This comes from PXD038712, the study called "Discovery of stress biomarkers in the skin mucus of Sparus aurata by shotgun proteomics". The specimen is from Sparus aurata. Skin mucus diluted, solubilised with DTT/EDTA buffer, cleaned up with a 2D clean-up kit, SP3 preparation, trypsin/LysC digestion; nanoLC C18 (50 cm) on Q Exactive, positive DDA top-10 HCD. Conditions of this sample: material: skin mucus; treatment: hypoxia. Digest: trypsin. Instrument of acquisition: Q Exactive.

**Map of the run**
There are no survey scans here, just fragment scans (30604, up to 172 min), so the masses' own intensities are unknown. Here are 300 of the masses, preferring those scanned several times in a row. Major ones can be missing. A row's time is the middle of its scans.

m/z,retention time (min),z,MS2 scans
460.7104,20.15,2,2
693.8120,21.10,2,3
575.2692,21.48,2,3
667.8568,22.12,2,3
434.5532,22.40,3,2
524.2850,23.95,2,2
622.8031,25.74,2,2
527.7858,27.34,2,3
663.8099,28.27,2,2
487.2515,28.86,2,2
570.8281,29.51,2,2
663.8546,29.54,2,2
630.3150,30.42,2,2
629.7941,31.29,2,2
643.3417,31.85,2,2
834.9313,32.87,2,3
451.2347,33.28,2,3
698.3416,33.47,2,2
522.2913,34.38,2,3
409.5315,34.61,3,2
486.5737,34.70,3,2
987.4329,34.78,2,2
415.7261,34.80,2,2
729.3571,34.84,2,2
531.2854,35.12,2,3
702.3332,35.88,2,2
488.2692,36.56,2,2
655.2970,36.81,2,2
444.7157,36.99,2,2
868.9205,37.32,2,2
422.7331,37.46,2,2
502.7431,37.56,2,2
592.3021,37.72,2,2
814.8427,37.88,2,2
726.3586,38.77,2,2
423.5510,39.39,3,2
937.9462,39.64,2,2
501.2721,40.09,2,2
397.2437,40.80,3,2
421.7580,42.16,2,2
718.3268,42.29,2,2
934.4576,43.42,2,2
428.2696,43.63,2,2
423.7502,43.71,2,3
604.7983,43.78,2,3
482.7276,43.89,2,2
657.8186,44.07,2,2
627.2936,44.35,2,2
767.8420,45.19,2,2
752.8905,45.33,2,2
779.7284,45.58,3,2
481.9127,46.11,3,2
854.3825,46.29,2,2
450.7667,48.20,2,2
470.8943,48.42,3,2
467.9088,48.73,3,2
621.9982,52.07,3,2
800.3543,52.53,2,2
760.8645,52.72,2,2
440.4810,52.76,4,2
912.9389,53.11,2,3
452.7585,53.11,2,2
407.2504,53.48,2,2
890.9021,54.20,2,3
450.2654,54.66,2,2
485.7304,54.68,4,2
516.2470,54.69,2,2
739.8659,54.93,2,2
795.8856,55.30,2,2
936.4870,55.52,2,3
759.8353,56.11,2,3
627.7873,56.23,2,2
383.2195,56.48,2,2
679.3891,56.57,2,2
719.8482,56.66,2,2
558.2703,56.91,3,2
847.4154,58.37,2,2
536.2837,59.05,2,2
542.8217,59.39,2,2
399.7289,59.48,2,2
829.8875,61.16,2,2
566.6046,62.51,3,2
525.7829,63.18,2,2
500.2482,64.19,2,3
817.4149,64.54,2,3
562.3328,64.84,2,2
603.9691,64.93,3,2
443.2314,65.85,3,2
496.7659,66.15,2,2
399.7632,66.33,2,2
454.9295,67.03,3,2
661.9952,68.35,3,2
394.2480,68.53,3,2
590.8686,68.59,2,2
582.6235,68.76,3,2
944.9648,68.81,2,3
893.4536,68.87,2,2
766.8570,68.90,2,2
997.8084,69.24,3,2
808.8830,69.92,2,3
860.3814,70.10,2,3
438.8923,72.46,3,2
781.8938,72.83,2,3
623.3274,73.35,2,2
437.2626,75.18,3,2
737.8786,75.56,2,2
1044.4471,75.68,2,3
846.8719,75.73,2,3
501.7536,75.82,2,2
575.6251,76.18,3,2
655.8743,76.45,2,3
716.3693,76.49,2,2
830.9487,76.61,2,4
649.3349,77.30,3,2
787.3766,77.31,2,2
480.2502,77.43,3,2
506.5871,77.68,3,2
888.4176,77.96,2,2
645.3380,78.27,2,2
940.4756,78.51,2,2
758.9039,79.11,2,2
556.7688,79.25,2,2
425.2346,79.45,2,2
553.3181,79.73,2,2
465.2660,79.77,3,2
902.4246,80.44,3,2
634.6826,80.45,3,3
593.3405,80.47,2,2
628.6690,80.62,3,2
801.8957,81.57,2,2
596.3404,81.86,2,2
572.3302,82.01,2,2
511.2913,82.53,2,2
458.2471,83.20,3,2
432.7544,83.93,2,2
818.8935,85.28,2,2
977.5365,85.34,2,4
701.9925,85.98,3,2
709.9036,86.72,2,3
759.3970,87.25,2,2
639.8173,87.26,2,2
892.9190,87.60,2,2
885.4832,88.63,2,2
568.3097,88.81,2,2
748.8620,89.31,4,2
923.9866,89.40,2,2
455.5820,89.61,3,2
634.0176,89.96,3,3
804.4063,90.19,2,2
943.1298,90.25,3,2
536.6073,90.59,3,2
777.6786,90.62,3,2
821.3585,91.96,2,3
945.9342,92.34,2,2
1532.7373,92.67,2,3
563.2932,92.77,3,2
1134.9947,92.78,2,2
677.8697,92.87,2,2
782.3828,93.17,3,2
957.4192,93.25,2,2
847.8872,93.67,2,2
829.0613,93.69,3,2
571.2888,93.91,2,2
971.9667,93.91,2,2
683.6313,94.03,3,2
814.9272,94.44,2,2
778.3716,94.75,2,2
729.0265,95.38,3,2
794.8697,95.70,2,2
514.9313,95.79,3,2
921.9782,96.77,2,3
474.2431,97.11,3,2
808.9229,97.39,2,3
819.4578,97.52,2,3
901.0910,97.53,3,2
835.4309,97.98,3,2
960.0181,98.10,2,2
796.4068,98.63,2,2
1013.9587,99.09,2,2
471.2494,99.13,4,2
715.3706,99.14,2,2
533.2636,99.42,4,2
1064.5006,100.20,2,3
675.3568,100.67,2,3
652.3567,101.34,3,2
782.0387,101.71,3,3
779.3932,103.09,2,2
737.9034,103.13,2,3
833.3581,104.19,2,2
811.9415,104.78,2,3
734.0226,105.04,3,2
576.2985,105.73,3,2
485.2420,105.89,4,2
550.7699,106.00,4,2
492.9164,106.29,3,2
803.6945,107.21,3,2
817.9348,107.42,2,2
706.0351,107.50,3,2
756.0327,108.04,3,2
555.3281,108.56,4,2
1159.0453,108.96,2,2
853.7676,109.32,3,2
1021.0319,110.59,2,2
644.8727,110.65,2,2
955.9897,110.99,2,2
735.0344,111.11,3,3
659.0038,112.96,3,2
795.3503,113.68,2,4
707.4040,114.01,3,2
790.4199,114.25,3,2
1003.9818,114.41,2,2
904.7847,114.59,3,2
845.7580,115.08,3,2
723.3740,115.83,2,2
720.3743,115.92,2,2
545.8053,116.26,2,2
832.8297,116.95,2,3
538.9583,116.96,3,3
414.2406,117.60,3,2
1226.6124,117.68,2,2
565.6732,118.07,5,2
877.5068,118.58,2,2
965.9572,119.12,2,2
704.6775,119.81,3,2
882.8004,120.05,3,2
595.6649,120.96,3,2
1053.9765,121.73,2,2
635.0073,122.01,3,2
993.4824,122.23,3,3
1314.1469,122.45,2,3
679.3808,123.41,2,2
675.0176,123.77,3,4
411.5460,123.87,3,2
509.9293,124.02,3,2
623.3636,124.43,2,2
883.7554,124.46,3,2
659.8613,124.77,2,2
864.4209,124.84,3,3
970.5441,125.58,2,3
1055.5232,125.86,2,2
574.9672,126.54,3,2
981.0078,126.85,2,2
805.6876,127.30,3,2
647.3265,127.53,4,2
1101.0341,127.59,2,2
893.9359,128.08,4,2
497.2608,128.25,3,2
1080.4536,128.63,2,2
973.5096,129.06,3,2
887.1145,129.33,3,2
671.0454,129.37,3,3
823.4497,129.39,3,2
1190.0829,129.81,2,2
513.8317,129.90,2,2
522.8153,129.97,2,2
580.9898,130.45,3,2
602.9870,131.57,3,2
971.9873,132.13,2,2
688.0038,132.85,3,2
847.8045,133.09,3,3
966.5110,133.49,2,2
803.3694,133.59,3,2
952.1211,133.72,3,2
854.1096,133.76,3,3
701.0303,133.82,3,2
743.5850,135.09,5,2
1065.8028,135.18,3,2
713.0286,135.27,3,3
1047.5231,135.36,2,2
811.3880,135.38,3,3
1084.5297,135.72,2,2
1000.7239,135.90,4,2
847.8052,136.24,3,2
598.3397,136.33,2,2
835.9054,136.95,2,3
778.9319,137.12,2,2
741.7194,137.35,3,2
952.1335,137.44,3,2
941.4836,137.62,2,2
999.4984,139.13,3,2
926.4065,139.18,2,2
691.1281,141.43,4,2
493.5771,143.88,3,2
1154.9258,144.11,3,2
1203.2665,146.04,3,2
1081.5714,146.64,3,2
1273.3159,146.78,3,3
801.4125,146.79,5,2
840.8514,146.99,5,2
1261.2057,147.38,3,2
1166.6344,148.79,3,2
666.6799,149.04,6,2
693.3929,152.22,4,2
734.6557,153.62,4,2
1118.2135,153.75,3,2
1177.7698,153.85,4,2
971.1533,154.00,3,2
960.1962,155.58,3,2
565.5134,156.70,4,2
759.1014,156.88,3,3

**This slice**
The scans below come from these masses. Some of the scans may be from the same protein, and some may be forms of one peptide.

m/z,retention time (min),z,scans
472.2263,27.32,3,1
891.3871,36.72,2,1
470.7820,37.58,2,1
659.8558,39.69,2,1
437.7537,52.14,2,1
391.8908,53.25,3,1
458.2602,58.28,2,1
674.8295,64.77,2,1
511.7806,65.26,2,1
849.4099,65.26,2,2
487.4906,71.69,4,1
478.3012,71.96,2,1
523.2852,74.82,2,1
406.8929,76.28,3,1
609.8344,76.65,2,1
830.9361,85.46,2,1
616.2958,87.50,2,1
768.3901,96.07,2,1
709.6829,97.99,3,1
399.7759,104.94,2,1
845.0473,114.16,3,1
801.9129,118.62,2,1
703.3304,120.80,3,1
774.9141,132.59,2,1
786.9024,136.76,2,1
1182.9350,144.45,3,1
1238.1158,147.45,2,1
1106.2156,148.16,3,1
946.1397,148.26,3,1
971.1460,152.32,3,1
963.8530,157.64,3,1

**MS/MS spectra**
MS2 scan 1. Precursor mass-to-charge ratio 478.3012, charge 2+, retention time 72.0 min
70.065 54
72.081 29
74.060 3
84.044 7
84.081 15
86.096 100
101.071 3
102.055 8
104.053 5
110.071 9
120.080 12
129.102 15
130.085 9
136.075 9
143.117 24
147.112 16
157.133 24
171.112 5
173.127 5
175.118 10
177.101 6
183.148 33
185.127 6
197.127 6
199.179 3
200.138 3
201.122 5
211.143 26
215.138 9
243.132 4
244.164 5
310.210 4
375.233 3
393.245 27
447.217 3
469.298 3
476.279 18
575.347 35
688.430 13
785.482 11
Matched peaks: {"immonium P": 70.065, "immonium V": 72.081, "immonium T": 74.060, "immonium L/I": 86.096, "a2": 143.117, "b2": 171.112, "internal VT-CO": 173.127, "y1": 175.118, "internal IP-CO": 183.148, "internal VT": 201.122, "internal IP": 211.143, "internal PLV": 310.210, "y3": 375.233, "y7++": 393.245, "y4": 476.279, "y5": 575.347, "y6": 688.430, "y7": 785.482}
Best match: GIPLVTVTR - very high, 99%
Source protein: Aminopeptidase (erap2, A0A671VS60)

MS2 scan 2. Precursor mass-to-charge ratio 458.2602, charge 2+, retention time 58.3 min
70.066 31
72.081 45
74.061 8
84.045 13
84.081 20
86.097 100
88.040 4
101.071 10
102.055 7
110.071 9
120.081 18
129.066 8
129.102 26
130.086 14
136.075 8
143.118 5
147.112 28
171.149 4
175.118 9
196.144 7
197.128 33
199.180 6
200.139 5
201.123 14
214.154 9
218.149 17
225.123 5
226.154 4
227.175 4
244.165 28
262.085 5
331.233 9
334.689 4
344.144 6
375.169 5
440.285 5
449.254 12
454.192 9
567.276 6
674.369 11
Matched peaks: {"immonium Q-NH3": 84.045, "immonium K-NH3": 84.081, "immonium L/I": 86.097, "immonium D": 88.040, "a1": 101.071, "y1-H2O": 129.102, "y1-NH3": 130.086, "y1": 147.112, "internal IL-CO": 199.180, "y2-H2O": 200.139, "y2-NH3": 201.123, "a2": 214.154, "y2": 218.149, "b2-NH3": 225.123, "internal IL": 227.175, "y3": 331.233, "internal IDD": 344.144, "prec-H2O++": 449.254, "b4-H2O": 454.192, "b5-H2O": 567.276, "y6": 674.369}
Best match: QIDDILAK - very high, 99%
Source protein: Keratin, type I cytoskeletal 18-like (LOC115577206, A0A671WW90) (or a close relative)

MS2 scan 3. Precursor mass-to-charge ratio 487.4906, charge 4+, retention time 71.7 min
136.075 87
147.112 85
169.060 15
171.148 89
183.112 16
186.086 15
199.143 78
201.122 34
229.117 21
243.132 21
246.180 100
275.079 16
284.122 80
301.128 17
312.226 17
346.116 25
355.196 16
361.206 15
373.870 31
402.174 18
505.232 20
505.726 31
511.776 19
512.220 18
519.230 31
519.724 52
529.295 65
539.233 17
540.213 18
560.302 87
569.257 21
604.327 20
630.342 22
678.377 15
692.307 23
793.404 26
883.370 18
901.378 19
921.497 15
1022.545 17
Matched peaks: {"immonium Y": 136.075, "y1": 147.112, "b2-NH3": 169.060, "b2": 186.086, "y2": 246.180, "internal PAD": 284.122, "internal YH": 301.128, "y3": 361.206, "b4-H2O": 402.174, "b9-H2O++": 519.230, "b9-NH3++": 519.724, "y5": 529.295, "b5-H2O": 539.233, "b5-NH3": 540.213, "b10-NH3++": 569.257, "y6": 630.342, "y7": 793.404, "b8-NH3": 901.378}
Best match: QGAYHPYTHVYTPADVK - high, 90%
Source protein: Beta-hexosaminidase (HEXB, A0A671W3X0)

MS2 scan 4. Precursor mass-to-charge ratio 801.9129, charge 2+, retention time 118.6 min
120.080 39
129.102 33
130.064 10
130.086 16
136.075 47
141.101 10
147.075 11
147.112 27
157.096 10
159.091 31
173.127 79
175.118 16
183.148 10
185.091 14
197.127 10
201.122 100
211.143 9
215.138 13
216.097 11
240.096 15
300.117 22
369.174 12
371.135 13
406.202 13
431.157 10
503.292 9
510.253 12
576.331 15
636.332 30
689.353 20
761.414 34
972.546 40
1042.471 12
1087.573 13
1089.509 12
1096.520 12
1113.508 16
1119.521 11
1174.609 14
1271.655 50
Matched peaks: {"y1-H2O": 129.102, "y1-NH3": 130.086, "y1": 147.112, "internal PS-CO": 157.096, "immonium W": 159.091, "a2": 173.127, "internal PL-CO": 183.148, "internal PS": 185.091, "internal TL-H2O": 197.127, "b2": 201.122, "internal PL": 211.143, "internal TL": 215.138, "internal PSD": 300.117, "internal MPSD": 431.157, "internal PSDPL": 510.253, "y5": 576.331, "y11++": 636.332, "y8": 972.546, "y9": 1087.573, "y10": 1174.609, "y11": 1271.655}
Best match: TVMPSDPLWSTLQK - very high, 99%
Source protein: Aminopeptidase (erap2, A0A671VS60)

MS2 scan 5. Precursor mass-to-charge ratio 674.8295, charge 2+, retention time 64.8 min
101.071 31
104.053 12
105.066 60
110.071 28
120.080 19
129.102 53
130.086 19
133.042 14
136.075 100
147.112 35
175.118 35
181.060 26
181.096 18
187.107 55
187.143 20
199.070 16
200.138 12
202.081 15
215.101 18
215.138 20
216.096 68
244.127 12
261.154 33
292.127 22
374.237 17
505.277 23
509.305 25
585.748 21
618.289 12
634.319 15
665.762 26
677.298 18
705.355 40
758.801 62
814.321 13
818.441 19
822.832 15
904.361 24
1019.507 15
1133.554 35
Matched peaks: {"immonium Q": 101.071, "immonium M": 104.053, "y1-H2O": 129.102, "y1-NH3": 130.086, "y1": 147.112, "b2-NH3": 199.070, "b2": 216.096, "y2-NH3": 244.127, "y2": 261.154, "y3": 374.237, "y4": 505.277, "y5": 634.319, "y6": 705.355, "y7": 818.441, "y9": 1019.507, "y10": 1133.554}
Best match: SQNSNLAEMLNK - very high, 99%
Source protein: Keratin, type I cytoskeletal 18-like (LOC115577206, A0A671WW90) (or a close relative)

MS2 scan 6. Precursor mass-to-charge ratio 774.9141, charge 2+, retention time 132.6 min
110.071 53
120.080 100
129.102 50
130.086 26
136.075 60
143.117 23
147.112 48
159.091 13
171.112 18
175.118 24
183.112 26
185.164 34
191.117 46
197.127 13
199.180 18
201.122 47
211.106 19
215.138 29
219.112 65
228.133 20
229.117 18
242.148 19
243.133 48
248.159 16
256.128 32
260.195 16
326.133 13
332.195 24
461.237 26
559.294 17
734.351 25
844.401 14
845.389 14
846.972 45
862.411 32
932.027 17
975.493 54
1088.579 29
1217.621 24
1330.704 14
Matched peaks: {"immonium F": 120.080, "y1-H2O": 129.102, "y1-NH3": 130.086, "y1": 147.112, "a2": 191.117, "internal LE-CO": 215.138, "b2": 219.112, "internal LQ": 242.148, "internal LE": 243.133, "y2": 260.195, "b3": 332.195, "b4": 461.237, "y6": 734.351, "y7-H2O": 844.401, "y7-NH3": 845.389, "y7": 862.411, "y8": 975.493, "y9": 1088.579, "y10": 1217.621, "y11": 1330.704}
Best match: AFLELLQTDEEIK - very high, 99%
Source protein: Caspase-8-like (LOC115573117, A0A671U042)

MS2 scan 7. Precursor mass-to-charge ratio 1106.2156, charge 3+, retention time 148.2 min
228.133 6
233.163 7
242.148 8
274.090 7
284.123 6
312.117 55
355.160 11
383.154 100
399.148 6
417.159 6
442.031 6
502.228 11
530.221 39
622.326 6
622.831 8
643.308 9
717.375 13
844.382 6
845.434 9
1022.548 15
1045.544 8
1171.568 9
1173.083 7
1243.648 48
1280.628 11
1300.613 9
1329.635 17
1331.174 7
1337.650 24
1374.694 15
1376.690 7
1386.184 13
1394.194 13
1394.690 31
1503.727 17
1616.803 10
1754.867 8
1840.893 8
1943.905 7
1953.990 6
Matched peaks: {"internal LN": 228.133, "internal LQ": 242.148, "a3": 284.123, "b3": 312.117, "a4": 355.160, "b4": 383.154, "a5": 502.228, "b5": 530.221, "y12++": 622.326, "y12++ 13C": 622.831, "b6": 643.308, "y7": 717.375, "b8": 844.382, "y8": 845.434, "y10": 1045.544, "y21++": 1173.083, "y12": 1243.648, "y23++": 1280.628, "b23++": 1300.613, "y24++": 1337.650, "y13": 1374.694, "y25++": 1394.194, "y25++ 13C": 1394.690, "y14": 1503.727, "y15": 1616.803, "y17": 1840.893, "y18": 1953.990}
Best match: (pyro)-QAEAFLNSQEYVLSHIEMPTSLQGAEEAIK - high, 90%
Source protein: Spectrin beta chain (SPTBN2, A0A671YL46)

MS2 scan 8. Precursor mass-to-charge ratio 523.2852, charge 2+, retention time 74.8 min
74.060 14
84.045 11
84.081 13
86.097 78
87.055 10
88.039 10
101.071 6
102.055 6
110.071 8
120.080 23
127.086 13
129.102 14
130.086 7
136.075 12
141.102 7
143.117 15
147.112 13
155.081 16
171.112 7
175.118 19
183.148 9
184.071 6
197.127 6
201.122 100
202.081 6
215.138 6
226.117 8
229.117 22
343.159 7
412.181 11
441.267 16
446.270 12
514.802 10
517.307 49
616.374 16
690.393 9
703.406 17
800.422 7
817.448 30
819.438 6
Matched peaks: {"immonium L/I": 86.097, "immonium N": 87.055, "a1": 88.039, "internal VA-CO": 143.117, "internal VA": 171.112, "y1": 175.118, "internal NS-H2O": 184.071, "a2": 201.122, "internal NS": 202.081, "b2": 229.117, "b3": 343.159, "b4-H2O": 412.181, "y4": 446.270, "y5": 517.307, "y6": 616.374, "y7": 703.406, "y8-NH3": 800.422, "y8": 817.448}
Best match: DINSVAASLR - very high, 99%
Source protein: Basic leucine zipper and W2 domains 1a (BZW1, A0A671YUH8)

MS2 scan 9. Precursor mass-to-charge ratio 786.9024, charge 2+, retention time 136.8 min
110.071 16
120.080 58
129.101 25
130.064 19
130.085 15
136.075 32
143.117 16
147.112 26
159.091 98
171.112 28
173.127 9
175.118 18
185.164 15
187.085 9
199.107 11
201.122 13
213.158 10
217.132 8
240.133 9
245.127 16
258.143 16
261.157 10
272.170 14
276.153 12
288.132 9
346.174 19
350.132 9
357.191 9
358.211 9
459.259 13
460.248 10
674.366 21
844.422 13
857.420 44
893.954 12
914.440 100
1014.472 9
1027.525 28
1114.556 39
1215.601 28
Matched peaks: no assignments
Best match: none found

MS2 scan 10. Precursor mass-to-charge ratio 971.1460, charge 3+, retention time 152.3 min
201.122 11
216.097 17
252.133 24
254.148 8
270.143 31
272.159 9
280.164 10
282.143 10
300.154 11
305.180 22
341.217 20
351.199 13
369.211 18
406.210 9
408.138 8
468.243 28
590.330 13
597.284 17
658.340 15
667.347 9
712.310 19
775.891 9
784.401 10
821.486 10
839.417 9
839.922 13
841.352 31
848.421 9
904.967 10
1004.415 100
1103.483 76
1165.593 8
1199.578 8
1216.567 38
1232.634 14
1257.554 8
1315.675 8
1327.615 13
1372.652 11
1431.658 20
Matched peaks: {"internal TV": 201.122, "internal SQ": 216.097, "b3-H2O": 252.133, "b3": 270.143, "internal GLE-H2O": 282.143, "internal GLE": 300.154, "y3": 305.180, "a4": 341.217, "b4-H2O": 351.199, "b4": 369.211, "internal YED": 408.138, "y4": 468.243, "y5": 597.284, "b13-H2O++": 658.340, "b13++": 667.347, "y6": 712.310, "b15++": 784.401, "b16-H2O++": 839.417, "b16-H2O++ 13C": 839.922, "y7": 841.352, "b16++": 848.421, "b17++": 904.967, "y8": 1004.415, "y9": 1103.483, "y10": 1216.567, "b12": 1232.634, "b13-H2O": 1315.675, "y12": 1431.658}
Best match: APTVWGALHGLETFSQLVYEDEYGTK - very high, 99%
Source protein: Beta-hexosaminidase (HEXB, A0A671W3X0)

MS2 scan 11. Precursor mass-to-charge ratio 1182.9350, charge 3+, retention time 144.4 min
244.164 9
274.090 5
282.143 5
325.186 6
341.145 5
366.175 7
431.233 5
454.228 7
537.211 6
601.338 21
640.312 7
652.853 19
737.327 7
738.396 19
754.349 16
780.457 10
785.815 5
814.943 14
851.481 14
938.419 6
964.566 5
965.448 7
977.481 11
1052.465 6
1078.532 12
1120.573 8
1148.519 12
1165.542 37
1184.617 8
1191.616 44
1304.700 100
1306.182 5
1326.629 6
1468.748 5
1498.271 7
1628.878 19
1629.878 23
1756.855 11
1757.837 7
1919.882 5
Matched peaks: {"internal PPS": 282.143, "internal NIP": 325.186, "internal PNE": 341.145, "internal PGPN": 366.175, "y4": 431.233, "internal IPNE": 454.228, "b6-NH3": 537.211, "y6": 601.338, "internal PPSLMN": 640.312, "y12++": 652.853, "y7": 738.396, "y15++": 814.943, "y8": 851.481, "b10": 938.419, "y9": 964.566, "b11": 1052.465, "b12-NH3": 1148.519, "b12": 1165.542, "y22++": 1191.616, "y12": 1304.700, "y27++": 1468.748, "y15": 1628.878, "y15 13C": 1629.878}
Best match: MGPGPNGPMVNIPPSLMNNPNIPNEIIHGLQAGR - high, 90%
Source protein: Heterogeneous nuclear ribonucleoprotein M (HNRNPM, A0A671YYM3)

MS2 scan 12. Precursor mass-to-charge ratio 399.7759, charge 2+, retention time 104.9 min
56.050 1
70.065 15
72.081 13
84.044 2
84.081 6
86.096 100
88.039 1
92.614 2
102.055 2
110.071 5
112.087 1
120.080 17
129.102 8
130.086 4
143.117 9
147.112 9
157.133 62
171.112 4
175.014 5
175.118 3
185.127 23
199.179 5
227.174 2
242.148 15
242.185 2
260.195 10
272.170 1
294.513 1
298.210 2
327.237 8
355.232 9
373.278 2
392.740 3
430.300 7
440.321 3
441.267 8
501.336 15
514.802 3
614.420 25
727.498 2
Matched peaks: {"immonium K-NH3": 84.081, "immonium L/I": 86.096, "y1-H2O": 129.102, "y1-NH3": 130.086, "internal GL-CO": 143.117, "y1": 147.112, "a2": 157.133, "internal GL": 171.112, "b2": 185.127, "internal LL-CO": 199.179, "internal LL": 227.174, "internal LAG": 242.148, "y2-H2O": 242.185, "y2": 260.195, "b3": 298.210, "internal LLAG": 355.232, "y3": 373.278, "y4": 430.300, "y5": 501.336, "y6": 614.420, "y7": 727.498}
Best match: ALLAGLLK - very high, 99%
Source protein: non-specific serine/threonine protein kinase (AKT2, A0A671VX31)

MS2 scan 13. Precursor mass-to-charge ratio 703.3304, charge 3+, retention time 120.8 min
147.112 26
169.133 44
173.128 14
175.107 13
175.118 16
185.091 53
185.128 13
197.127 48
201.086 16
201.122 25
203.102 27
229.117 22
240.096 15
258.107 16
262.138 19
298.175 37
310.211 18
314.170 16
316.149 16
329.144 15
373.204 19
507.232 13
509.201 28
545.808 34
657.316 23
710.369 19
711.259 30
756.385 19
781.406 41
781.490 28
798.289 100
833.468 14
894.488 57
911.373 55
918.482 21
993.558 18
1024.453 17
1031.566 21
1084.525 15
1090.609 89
Matched peaks: {"y1": 147.112, "a2": 173.128, "b2": 201.122, "y2": 262.138, "b3": 316.149, "internal DVN": 329.144, "y4": 509.201, "b6": 657.316, "y6": 711.259, "b7": 756.385, "y7": 798.289, "y8": 911.373, "y9": 1024.453, "b10": 1084.525}
Best match: VTDVNQVAEQLLSSDSC(cam)DK - very high, 99%
Source protein: Spectrin beta chain (SPTBN2, A0A671YL46)
Probable co-eluting peptide: TTLPVIAATYLDK (2+), giving b2 203.102, y6 710.369, y7 781.406, y8 894.488, y9 993.558, b10 1031.566, y10 1090.609

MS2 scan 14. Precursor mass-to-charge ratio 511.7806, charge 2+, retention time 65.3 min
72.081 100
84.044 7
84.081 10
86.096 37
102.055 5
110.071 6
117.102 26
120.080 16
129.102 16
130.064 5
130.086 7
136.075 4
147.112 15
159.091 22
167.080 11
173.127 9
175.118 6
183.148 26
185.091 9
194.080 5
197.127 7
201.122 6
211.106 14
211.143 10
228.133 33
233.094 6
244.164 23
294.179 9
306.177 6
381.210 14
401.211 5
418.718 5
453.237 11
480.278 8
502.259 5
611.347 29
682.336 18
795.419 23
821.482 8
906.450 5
Matched peaks: {"immonium V": 72.081, "immonium Q-NH3": 84.044, "immonium K-NH3": 84.081, "immonium L/I": 86.096, "immonium F": 120.080, "y1-H2O": 129.102, "y1-NH3": 130.086, "y1": 147.112, "internal IS-CO": 173.127, "internal IS": 201.122, "b2-NH3": 211.106, "b2": 228.133, "y2": 294.179, "y3": 381.210, "y8-H2O++": 453.237, "y4": 480.278, "y6": 682.336, "y7": 795.419, "y8-NH3": 906.450}
Best match: VQISDVSFK - very high, 99%
Source protein: Beta-hexosaminidase (HEXB, A0A671W3X0)

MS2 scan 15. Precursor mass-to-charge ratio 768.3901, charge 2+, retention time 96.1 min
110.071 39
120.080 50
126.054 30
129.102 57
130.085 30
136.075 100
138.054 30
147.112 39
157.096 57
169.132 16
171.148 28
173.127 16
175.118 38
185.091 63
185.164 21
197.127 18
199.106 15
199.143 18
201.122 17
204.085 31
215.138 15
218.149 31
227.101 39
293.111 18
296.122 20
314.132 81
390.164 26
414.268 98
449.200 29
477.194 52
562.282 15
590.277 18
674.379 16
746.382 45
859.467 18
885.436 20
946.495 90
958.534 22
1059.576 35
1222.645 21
Matched peaks: {"y1-H2O": 129.102, "y1-NH3": 130.085, "immonium Y": 136.075, "y1": 147.112, "a2": 157.096, "internal PV-CO": 169.132, "b2": 185.091, "internal PV": 197.127, "internal PE-CO": 199.106, "y2-NH3": 201.122, "y2": 218.149, "internal PE": 227.101, "internal EY": 293.111, "b3-H2O": 296.122, "b3": 314.132, "internal PEY": 390.164, "y4": 414.268, "a4": 449.200, "b4": 477.194, "a5": 562.282, "b5": 590.277, "y7": 746.382, "y8": 859.467, "y9": 946.495, "y10": 1059.576, "y11": 1222.645}
Best match: SPEYISLSNMPVAK - very high, 99%
Source protein: Aminopeptidase (erap2, A0A671VS60)

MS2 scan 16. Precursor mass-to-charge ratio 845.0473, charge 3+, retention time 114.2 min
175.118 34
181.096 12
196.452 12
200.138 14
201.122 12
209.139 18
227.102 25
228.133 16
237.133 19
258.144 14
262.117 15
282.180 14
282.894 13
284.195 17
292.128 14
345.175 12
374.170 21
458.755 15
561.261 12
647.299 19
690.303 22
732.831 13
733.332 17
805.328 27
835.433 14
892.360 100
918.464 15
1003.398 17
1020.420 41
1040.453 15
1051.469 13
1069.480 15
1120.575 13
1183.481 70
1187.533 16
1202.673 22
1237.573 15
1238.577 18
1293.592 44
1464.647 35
Matched peaks: {"y1": 175.118, "internal PE": 227.102, "internal SGL": 258.144, "internal PAI": 282.180, "internal YQ": 292.128, "b4": 345.175, "internal PEF": 374.170, "y4": 561.261, "y5": 690.303, "y12++": 732.831, "y12++ 13C": 733.332, "y6": 805.328, "y7": 892.360, "y8-NH3": 1003.398, "y8": 1020.420, "b10-H2O": 1051.469, "b10": 1069.480, "y9": 1183.481, "b12": 1237.573, "b12 13C": 1238.577, "y12": 1464.647}
Best match: SSGLYTSPEFPAIYQSDEEQER - high, 90%
Source protein: Vacuolar fusion protein MON1 homolog (MON1A, A0A671WR09)

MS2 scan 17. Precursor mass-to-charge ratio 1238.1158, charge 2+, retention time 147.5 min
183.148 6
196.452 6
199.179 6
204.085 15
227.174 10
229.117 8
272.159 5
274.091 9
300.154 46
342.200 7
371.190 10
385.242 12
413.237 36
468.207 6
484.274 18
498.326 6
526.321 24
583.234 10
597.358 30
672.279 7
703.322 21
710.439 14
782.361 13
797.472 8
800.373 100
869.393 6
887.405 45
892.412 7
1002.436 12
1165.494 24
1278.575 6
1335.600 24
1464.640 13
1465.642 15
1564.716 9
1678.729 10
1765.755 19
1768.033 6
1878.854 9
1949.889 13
Matched peaks: {"internal LL-CO": 199.179, "internal LL": 227.174, "internal DL": 229.117, "a3": 272.159, "b3": 300.154, "internal DLL": 342.200, "a4": 385.242, "b4": 413.237, "internal PPGTD": 468.207, "a5": 498.326, "b5": 526.321, "internal PPGTDD": 583.234, "b6": 597.358, "y7": 703.322, "b7": 710.439, "y15++": 782.361, "b8": 797.472, "y8": 800.373, "y9-H2O": 869.393, "y9": 887.405, "y10": 1002.436, "y11": 1165.494, "y12": 1278.575, "y13": 1335.600, "y14": 1464.640, "y14 13C": 1465.642, "y16": 1678.729, "y17": 1765.755, "y18": 1878.854, "y19": 1949.889}
Best match: ADLLIALSDVEGLYDSPPGTDDAK - very high, 99%
Source protein: Delta-1-pyrroline-5-carboxylate synthase (ALDH18A1, A0A671WVP4)

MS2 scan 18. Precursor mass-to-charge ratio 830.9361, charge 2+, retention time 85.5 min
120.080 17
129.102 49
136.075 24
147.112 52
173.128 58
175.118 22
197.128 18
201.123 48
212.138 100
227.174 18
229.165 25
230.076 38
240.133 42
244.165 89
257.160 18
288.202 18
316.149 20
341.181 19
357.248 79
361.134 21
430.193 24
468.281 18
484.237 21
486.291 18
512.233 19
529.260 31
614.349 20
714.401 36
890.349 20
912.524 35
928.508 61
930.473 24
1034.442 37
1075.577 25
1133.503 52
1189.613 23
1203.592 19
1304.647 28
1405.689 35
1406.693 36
Matched peaks: {"immonium F": 120.080, "y1-H2O": 129.102, "y1": 147.112, "internal VTD": 316.149, "y3": 357.248, "internal VTDN": 430.193, "y4-H2O": 468.281, "y4": 486.291, "y5": 614.349, "y8": 928.508, "y9": 1075.577, "y10": 1189.613, "y12": 1405.689, "y12 13C": 1406.693}
Best match: RVTDNFSNLQEPLK - very high, 99%
Source protein: Spectrin beta chain (SPTBN2, A0A671YL46)

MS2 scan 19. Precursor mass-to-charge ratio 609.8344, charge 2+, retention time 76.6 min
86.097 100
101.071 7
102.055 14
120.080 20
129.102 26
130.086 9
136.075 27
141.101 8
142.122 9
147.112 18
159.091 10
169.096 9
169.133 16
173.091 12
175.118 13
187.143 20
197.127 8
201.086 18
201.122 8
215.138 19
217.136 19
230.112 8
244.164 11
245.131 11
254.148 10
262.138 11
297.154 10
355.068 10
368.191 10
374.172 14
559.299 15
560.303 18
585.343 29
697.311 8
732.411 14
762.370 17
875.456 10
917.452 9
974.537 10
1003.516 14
Matched peaks: {"immonium L/I": 86.097, "immonium E": 102.055, "immonium F": 120.080, "y1": 175.118, "a2": 217.136, "b2": 245.131, "b3": 374.172, "y5": 585.343, "y6": 732.411, "y8": 974.537}
Best match: LMELFPANKR - high, 85%; LTGALSGWTSPK selected as M+1 - very low, 10%
Source protein: Basic leucine zipper and W2 domains 1a (BZW1, A0A671YUH8)

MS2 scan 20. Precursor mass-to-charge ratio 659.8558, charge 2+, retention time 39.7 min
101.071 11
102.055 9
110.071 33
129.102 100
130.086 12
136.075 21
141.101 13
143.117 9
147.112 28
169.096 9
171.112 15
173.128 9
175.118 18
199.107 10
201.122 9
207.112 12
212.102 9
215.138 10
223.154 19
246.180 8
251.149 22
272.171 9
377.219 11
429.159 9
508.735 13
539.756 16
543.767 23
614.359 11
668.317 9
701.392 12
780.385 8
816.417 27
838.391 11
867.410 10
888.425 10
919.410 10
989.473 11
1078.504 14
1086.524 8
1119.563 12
Matched peaks: {"immonium Q": 101.071, "immonium E": 102.055, "y1-H2O": 129.102, "y1-NH3": 130.086, "y1": 147.112, "y2": 246.180, "y3": 377.219, "y10": 1119.563}
Best match: AKDEQSALVMVK - high, 90%
Source protein: Spectrin beta chain (SPTBN2, A0A671YL46)

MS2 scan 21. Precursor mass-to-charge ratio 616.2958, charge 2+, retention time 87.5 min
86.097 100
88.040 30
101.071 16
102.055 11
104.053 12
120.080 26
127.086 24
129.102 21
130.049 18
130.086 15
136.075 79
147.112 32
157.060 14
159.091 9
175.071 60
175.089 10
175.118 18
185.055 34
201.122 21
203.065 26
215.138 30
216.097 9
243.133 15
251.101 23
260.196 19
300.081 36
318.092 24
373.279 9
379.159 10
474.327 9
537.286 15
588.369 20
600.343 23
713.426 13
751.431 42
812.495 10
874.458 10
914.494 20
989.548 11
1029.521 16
Matched peaks: {"immonium L/I": 86.097, "a1": 88.040, "y1-H2O": 129.102, "y1-NH3": 130.086, "immonium Y": 136.075, "y1": 147.112, "a2": 175.071, "b2-H2O": 185.055, "b2": 203.065, "internal TL": 215.138, "internal NT": 216.097, "y2": 260.196, "b3-H2O": 300.081, "b3": 318.092, "y3": 373.279, "internal YNT": 379.159, "y4": 474.327, "y5": 588.369, "y6": 751.431, "y7": 914.494, "y8": 1029.521}
Best match: DSDYYNTLLK - very high, 99%
Source protein: AP complex subunit beta (AP2B1, A0A671WDN0)

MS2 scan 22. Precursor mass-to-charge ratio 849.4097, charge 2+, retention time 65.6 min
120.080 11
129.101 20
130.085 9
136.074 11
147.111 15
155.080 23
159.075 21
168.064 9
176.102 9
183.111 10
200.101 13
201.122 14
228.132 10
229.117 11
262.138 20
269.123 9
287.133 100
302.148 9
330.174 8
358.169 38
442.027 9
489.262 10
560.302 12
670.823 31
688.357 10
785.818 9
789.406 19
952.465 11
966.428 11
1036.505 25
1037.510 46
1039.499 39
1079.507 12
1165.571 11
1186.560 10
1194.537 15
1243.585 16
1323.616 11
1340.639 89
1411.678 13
Matched peaks: {"immonium F": 120.080, "y1-H2O": 129.101, "y1-NH3": 130.085, "immonium Y": 136.074, "y1": 147.111, "internal PG": 155.080, "b2": 159.075, "internal QA": 200.101, "internal ID-CO": 201.122, "internal NI": 228.132, "internal ID": 229.117, "y2": 262.138, "b3-H2O": 269.123, "b3": 287.133, "internal PGF": 302.148, "a4": 330.174, "b4": 358.169, "y4": 489.262, "y5": 560.302, "y12++": 670.823, "y6": 688.357, "y7": 789.406, "y8": 952.465, "y9": 1039.499, "y10": 1186.560, "y11": 1243.585, "y12-NH3": 1323.616, "y12": 1340.639, "y13": 1411.678}
Best match: TGQAPGFSYTQANIDK - very high, 99%
Source protein: Cytochrome c iso-1/iso-2-like (LOC115578336, A0A671XYI9)

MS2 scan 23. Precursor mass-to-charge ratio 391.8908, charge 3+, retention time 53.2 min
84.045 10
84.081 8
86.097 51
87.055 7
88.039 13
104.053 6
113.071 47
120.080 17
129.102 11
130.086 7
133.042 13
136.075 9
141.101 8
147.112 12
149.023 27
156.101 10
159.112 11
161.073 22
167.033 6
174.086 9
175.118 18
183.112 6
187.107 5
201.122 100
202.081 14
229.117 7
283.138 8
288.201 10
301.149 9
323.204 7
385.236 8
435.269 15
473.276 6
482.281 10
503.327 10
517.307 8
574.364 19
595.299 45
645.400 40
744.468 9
Relative to scan 8, this peptide measures about 128.09 Da heavier. Shared peaks include that scan's b2. Shifted by that mass: that scan's y4 to 574.364 (y5 here), y5 to 645.400 (y6 here), y6 to 744.468 (y7 here).
Matched peaks: {"immonium K-NH3": 84.081, "immonium L/I": 86.097, "immonium N": 87.055, "a1": 88.039, "y1-H2O": 129.102, "y1-NH3": 130.086, "y1": 147.112, "internal SV-CO": 159.112, "internal NS-CO": 174.086, "internal SV": 187.107, "a2": 201.122, "internal NS": 202.081, "b2": 229.117, "internal NSV-H2O": 283.138, "internal NSV": 301.149, "y6++": 323.204, "y9++": 473.276, "y4": 503.327, "y5": 574.364, "y6": 645.400, "y7": 744.468}
Best match: DINSVAASLRK - very high, 99%
Source protein: Basic leucine zipper and W2 domains 1a (BZW1, A0A671YUH8)

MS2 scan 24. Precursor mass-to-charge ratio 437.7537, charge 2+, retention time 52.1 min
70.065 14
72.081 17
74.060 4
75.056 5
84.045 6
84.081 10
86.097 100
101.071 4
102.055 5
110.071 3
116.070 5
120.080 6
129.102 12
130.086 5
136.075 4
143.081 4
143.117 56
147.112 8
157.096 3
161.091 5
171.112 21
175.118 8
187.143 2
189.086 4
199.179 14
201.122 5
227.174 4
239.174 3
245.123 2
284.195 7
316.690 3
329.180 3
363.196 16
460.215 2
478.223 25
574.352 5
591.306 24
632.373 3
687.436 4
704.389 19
Matched peaks: {"immonium T": 74.060, "immonium L/I": 86.097, "a2": 143.117, "internal TS-CO": 161.091, "b2": 171.112, "y1": 175.118, "internal TS": 189.086, "internal IL-CO": 199.179, "internal IL": 227.174, "y2-NH3": 245.123, "b3": 284.195, "y3": 363.196, "y4-H2O": 460.215, "y4": 478.223, "y5": 591.306, "y6": 704.389}
Best match: GILLDTSR - very high, 99%
Source protein: Beta-hexosaminidase (HEXB, A0A671W3X0)

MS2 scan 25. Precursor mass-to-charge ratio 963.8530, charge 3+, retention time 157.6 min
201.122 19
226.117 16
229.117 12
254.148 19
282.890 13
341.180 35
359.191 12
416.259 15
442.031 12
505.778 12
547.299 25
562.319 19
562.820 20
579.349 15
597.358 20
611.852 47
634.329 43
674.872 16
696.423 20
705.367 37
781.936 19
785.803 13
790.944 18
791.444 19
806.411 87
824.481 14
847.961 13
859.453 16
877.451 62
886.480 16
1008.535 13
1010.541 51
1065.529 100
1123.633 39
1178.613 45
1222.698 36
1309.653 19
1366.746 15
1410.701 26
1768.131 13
Matched peaks: {"internal VT": 201.122, "internal SGLT": 359.191, "y3": 416.259, "y4": 547.299, "b6-H2O": 579.349, "b6": 597.358, "y5": 634.329, "b7": 696.423, "y6": 705.367, "y7": 806.411, "b8": 824.481, "y8": 877.451, "b10": 1010.541, "y10": 1065.529, "b11": 1123.633, "y11": 1178.613, "b12": 1222.698, "y12": 1309.653, "b14": 1366.746, "y13": 1410.701}
Best match: LPSVTVVQGELVSGLTMLTSATASMLQR - high, 95%
Source protein: Large ribosomal subunit protein uL10m (MRPL10, A0A671WQH1)

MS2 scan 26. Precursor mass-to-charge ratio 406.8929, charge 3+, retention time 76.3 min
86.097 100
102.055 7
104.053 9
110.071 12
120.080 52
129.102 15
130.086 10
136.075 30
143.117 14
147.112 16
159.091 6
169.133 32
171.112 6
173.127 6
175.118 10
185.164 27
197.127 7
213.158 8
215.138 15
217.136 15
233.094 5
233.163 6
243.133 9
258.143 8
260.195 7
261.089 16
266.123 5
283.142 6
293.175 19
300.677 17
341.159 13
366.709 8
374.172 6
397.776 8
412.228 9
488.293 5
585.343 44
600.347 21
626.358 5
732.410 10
Same neutral mass as scan 19, in a different charge state and at about the same time. The peaks in common include that scan's b3, y1, y5 and y6.
Matched peaks: {"immonium L/I": 86.097, "immonium E": 102.055, "immonium M": 104.053, "immonium F": 120.080, "y1": 175.118, "internal EL-CO": 215.138, "a2": 217.136, "internal ME-CO": 233.094, "internal EL": 243.133, "internal ME": 261.089, "y5++": 293.175, "y6++": 366.709, "b3": 374.172, "y4": 488.293, "y5": 585.343, "y6": 732.410}
Best match: LMELFPANKR - very high, 99%
Source protein: Basic leucine zipper and W2 domains 1a (BZW1, A0A671YUH8)

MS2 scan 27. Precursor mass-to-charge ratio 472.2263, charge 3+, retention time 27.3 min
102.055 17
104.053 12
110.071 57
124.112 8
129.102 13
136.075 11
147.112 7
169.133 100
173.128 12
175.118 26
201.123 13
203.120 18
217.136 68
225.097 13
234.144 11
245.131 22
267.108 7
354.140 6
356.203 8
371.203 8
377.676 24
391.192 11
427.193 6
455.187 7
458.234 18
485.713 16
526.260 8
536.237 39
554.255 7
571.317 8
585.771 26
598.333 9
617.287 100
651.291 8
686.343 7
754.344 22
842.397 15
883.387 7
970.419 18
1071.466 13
Matched peaks: {"immonium E": 102.055, "immonium M": 104.053, "immonium H": 110.071, "internal VT-CO": 173.128, "y1": 175.118, "internal VT": 201.123, "a2": 217.136, "b2": 245.131, "internal EH": 267.108, "internal SEH": 354.140, "y6++": 377.676, "y3": 391.192, "internal TSEH": 455.187, "y8++": 485.713, "y9++": 536.237, "y10++": 585.771, "y5": 617.287, "y11++": 651.291, "y6": 754.344, "y7": 883.387, "y8": 970.419, "y9": 1071.466}
Best match: LMVTSEHPESER - very high, 99%
Source protein: Spectrin beta chain (SPTBN2, A0A671YL46)
Probable co-eluting peptide: AQRLEEDLSHSK (3+), giving y1 147.112, y2 234.144, b3 356.203, y3 371.203, y4 458.234, y5 571.317, b5 598.333, y6 686.343, b7 842.397

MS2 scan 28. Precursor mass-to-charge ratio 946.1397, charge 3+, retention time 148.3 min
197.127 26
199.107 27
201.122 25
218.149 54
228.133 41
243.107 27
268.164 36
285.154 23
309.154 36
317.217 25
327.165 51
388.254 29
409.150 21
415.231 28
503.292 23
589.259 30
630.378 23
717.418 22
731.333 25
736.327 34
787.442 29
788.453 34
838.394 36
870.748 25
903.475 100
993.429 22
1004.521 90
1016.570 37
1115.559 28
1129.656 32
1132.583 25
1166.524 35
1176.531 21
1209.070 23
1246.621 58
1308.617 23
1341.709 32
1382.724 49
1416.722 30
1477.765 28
Matched peaks: {"internal PT": 199.107, "y2-NH3": 201.122, "y2": 218.149, "internal VQ": 228.133, "internal NQ": 243.107, "internal VQG": 285.154, "internal PTQ-H2O": 309.154, "y3": 317.217, "internal PTQ": 327.165, "y4": 388.254, "b5": 589.259, "y6": 630.378, "internal PTQFQE": 731.333, "b6": 736.327, "y9": 903.475, "b8": 993.429, "y10": 1004.521, "y11-NH3": 1115.559, "y11": 1132.583, "y12": 1246.621, "y14": 1416.722}
Best match: FDPTQFQESIVQGLNQTGTDLEAVAK - high, 90%
Source protein: Basic leucine zipper and W2 domains 1a (BZW1, A0A671YUH8)

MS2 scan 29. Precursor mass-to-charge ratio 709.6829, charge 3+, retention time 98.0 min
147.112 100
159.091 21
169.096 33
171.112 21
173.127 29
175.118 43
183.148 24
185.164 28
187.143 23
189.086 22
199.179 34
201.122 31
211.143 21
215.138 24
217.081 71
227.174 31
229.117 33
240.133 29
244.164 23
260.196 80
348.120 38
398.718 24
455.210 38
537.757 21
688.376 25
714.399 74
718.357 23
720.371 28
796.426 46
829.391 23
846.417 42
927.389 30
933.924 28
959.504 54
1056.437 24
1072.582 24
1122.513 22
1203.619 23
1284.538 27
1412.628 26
Matched peaks: {"y1": 147.112, "immonium W": 159.091, "b2": 169.096, "y2": 260.196, "internal PLED": 455.210, "y6": 714.399, "b8": 927.389, "b16++": 933.924, "b9": 1056.437, "b11": 1284.538, "b12": 1412.628}
Best match: APEGRDWDEVEKPLEDLK selected as M+1 - high, 90%
Source protein: Keratin, type I cytoskeletal 18-like (LOC115577206, A0A671WW90) (or a close relative)

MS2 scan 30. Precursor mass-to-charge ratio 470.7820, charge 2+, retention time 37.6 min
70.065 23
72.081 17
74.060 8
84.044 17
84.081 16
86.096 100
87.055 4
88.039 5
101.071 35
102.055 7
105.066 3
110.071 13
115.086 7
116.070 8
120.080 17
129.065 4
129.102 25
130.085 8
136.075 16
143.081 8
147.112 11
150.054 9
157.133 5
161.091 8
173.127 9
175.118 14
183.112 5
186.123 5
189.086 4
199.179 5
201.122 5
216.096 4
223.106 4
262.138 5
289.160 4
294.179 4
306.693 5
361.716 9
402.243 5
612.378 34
Matched peaks: {"immonium P": 70.065, "immonium Q-NH3": 84.044, "immonium L/I": 86.096, "immonium N": 87.055, "immonium Q": 101.071, "a2": 173.127, "y1": 175.118, "b2-H2O": 183.112, "b2": 201.122, "internal SQ": 216.096, "y2": 289.160, "y5++": 306.693, "y3": 402.243, "y5": 612.378}
Best match: LSQPLINR - very high, 99%
Source protein: Delta-1-pyrroline-5-carboxylate synthase (ALDH18A1, A0A671WVP4)

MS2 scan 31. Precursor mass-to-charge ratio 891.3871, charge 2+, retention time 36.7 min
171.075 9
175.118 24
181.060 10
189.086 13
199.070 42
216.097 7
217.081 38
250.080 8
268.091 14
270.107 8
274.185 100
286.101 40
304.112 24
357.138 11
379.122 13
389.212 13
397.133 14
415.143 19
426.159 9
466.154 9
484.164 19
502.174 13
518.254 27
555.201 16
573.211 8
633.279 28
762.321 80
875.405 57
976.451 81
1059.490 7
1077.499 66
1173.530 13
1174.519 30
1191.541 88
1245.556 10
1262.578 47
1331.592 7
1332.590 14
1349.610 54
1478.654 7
Matched peaks: {"y1": 175.118, "a2": 189.086, "b2-H2O": 199.070, "internal NT": 216.097, "b2": 217.081, "y2": 274.185, "b3-H2O": 286.101, "b3": 304.112, "y3": 389.212, "b4-H2O": 415.143, "b5-H2O": 502.174, "y4": 518.254, "b6-H2O": 573.211, "y5": 633.279, "y6": 762.321, "y7": 875.405, "y8": 976.451, "y9-H2O": 1059.490, "y9": 1077.499, "y10-H2O": 1173.530, "y10-NH3": 1174.519, "y10": 1191.541, "y11-NH3": 1245.556, "y11": 1262.578, "y12-H2O": 1331.592, "y12-NH3": 1332.590, "y12": 1349.610, "y13": 1478.654}
Best match: ESSESANTTIEDEDVR - very high, 99%
Source protein: calcium/calmodulin-dependent protein kinase (camk2d1, A0A671Y6M3)

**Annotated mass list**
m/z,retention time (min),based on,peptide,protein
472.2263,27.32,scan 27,LMVTSEHPESER,SPTBN2
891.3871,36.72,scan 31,ESSESANTTIEDEDVR,camk2d1
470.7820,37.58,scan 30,LSQPLINR,ALDH18A1
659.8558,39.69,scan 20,AKDEQSALVMVK,SPTBN2
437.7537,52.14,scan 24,GILLDTSR,HEXB
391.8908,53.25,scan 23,DINSVAASLRK,BZW1
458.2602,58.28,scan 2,QIDDILAK,"Keratin, type I cytoskeletal 18-like (A0A671WW90) (or a close relative)"
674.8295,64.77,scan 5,SQNSNLAEMLNK,"Keratin, type I cytoskeletal 18-like (A0A671WW90) (or a close relative)"
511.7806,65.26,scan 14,VQISDVSFK,HEXB
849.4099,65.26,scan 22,TGQAPGFSYTQANIDK,Cytochrome c iso-1/iso-2-like (A0A671XYI9)
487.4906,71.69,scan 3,QGAYHPYTHVYTPADVK,HEXB
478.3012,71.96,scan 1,GIPLVTVTR,erap2
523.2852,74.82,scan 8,DINSVAASLR,BZW1
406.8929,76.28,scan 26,LMELFPANKR,BZW1
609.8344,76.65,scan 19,LMELFPANKR,BZW1
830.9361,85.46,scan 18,RVTDNFSNLQEPLK,SPTBN2
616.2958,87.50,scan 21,DSDYYNTLLK,AP2B1
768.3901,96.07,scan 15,SPEYISLSNMPVAK,erap2
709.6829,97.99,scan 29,APEGRDWDEVEKPLEDLK selected as M+1,"Keratin, type I cytoskeletal 18-like (A0A671WW90) (or a close relative)"
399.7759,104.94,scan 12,ALLAGLLK,AKT2
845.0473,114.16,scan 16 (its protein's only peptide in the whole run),SSGLYTSPEFPAIYQSDEEQER,MON1A (rests on one peptide)
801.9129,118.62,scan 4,TVMPSDPLWSTLQK,erap2
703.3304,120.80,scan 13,VTDVNQVAEQLLSSDSC(cam)DK,SPTBN2
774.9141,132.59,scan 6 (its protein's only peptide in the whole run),AFLELLQTDEEIK,Caspase-8-like (A0A671U042) (rests on one peptide)
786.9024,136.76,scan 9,not assigned,-
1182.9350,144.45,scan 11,MGPGPNGPMVNIPPSLMNNPNIPNEIIHGLQAGR,HNRNPM
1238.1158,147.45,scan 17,ADLLIALSDVEGLYDSPPGTDDAK,ALDH18A1
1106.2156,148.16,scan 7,(pyro)-QAEAFLNSQEYVLSHIEMPTSLQGAEEAIK,SPTBN2
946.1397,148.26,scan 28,FDPTQFQESIVQGLNQTGTDLEAVAK,BZW1
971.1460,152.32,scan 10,APTVWGALHGLETFSQLVYEDEYGTK,HEXB
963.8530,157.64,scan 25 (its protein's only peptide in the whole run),LPSVTVVQGELVSGLTMLTSATASMLQR,MRPL10 (rests on one peptide)

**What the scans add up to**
- Scans 1, 4 and 15: 3 peptides of Aminopeptidase (erap2, A0A671VS60). These scans cover residues 211-224, 530-538 and 553-566 of its 945 residues.
- Scans 2, 5 and 29: 3 peptides of Keratin, type I cytoskeletal 18-like (LOC115577206, A0A671WW90). These scans cover residues 154-161, 164-181 and 283-294 of its 554 residues.
- Scans 3, 10, 14 and 24: 4 peptides of Beta-hexosaminidase (HEXB, A0A671W3X0). These scans cover residues 56-64, 157-182, 199-206 and 252-268 of its 556 residues.
- Scans 7, 13, 18, 20 and 27: 5 peptides of Spectrin beta chain (SPTBN2, A0A671YL46). These scans cover residues 908-926, 1183-1212, 1465-1478, 1623-1634 and 1659-1670 of its 2377 residues.
- Scans 8, 19, 23, 26 and 28: 4 peptides of Basic leucine zipper and W2 domains 1a (BZW1, A0A671YUH8). These scans cover residues 90-115, 261-271 and 278-287 of its 480 residues.
- Scans 17 and 30: 2 peptides of Delta-1-pyrroline-5-carboxylate synthase (ALDH18A1, A0A671WVP4). These scans cover residues 240-263 and 401-408 of its 778 residues.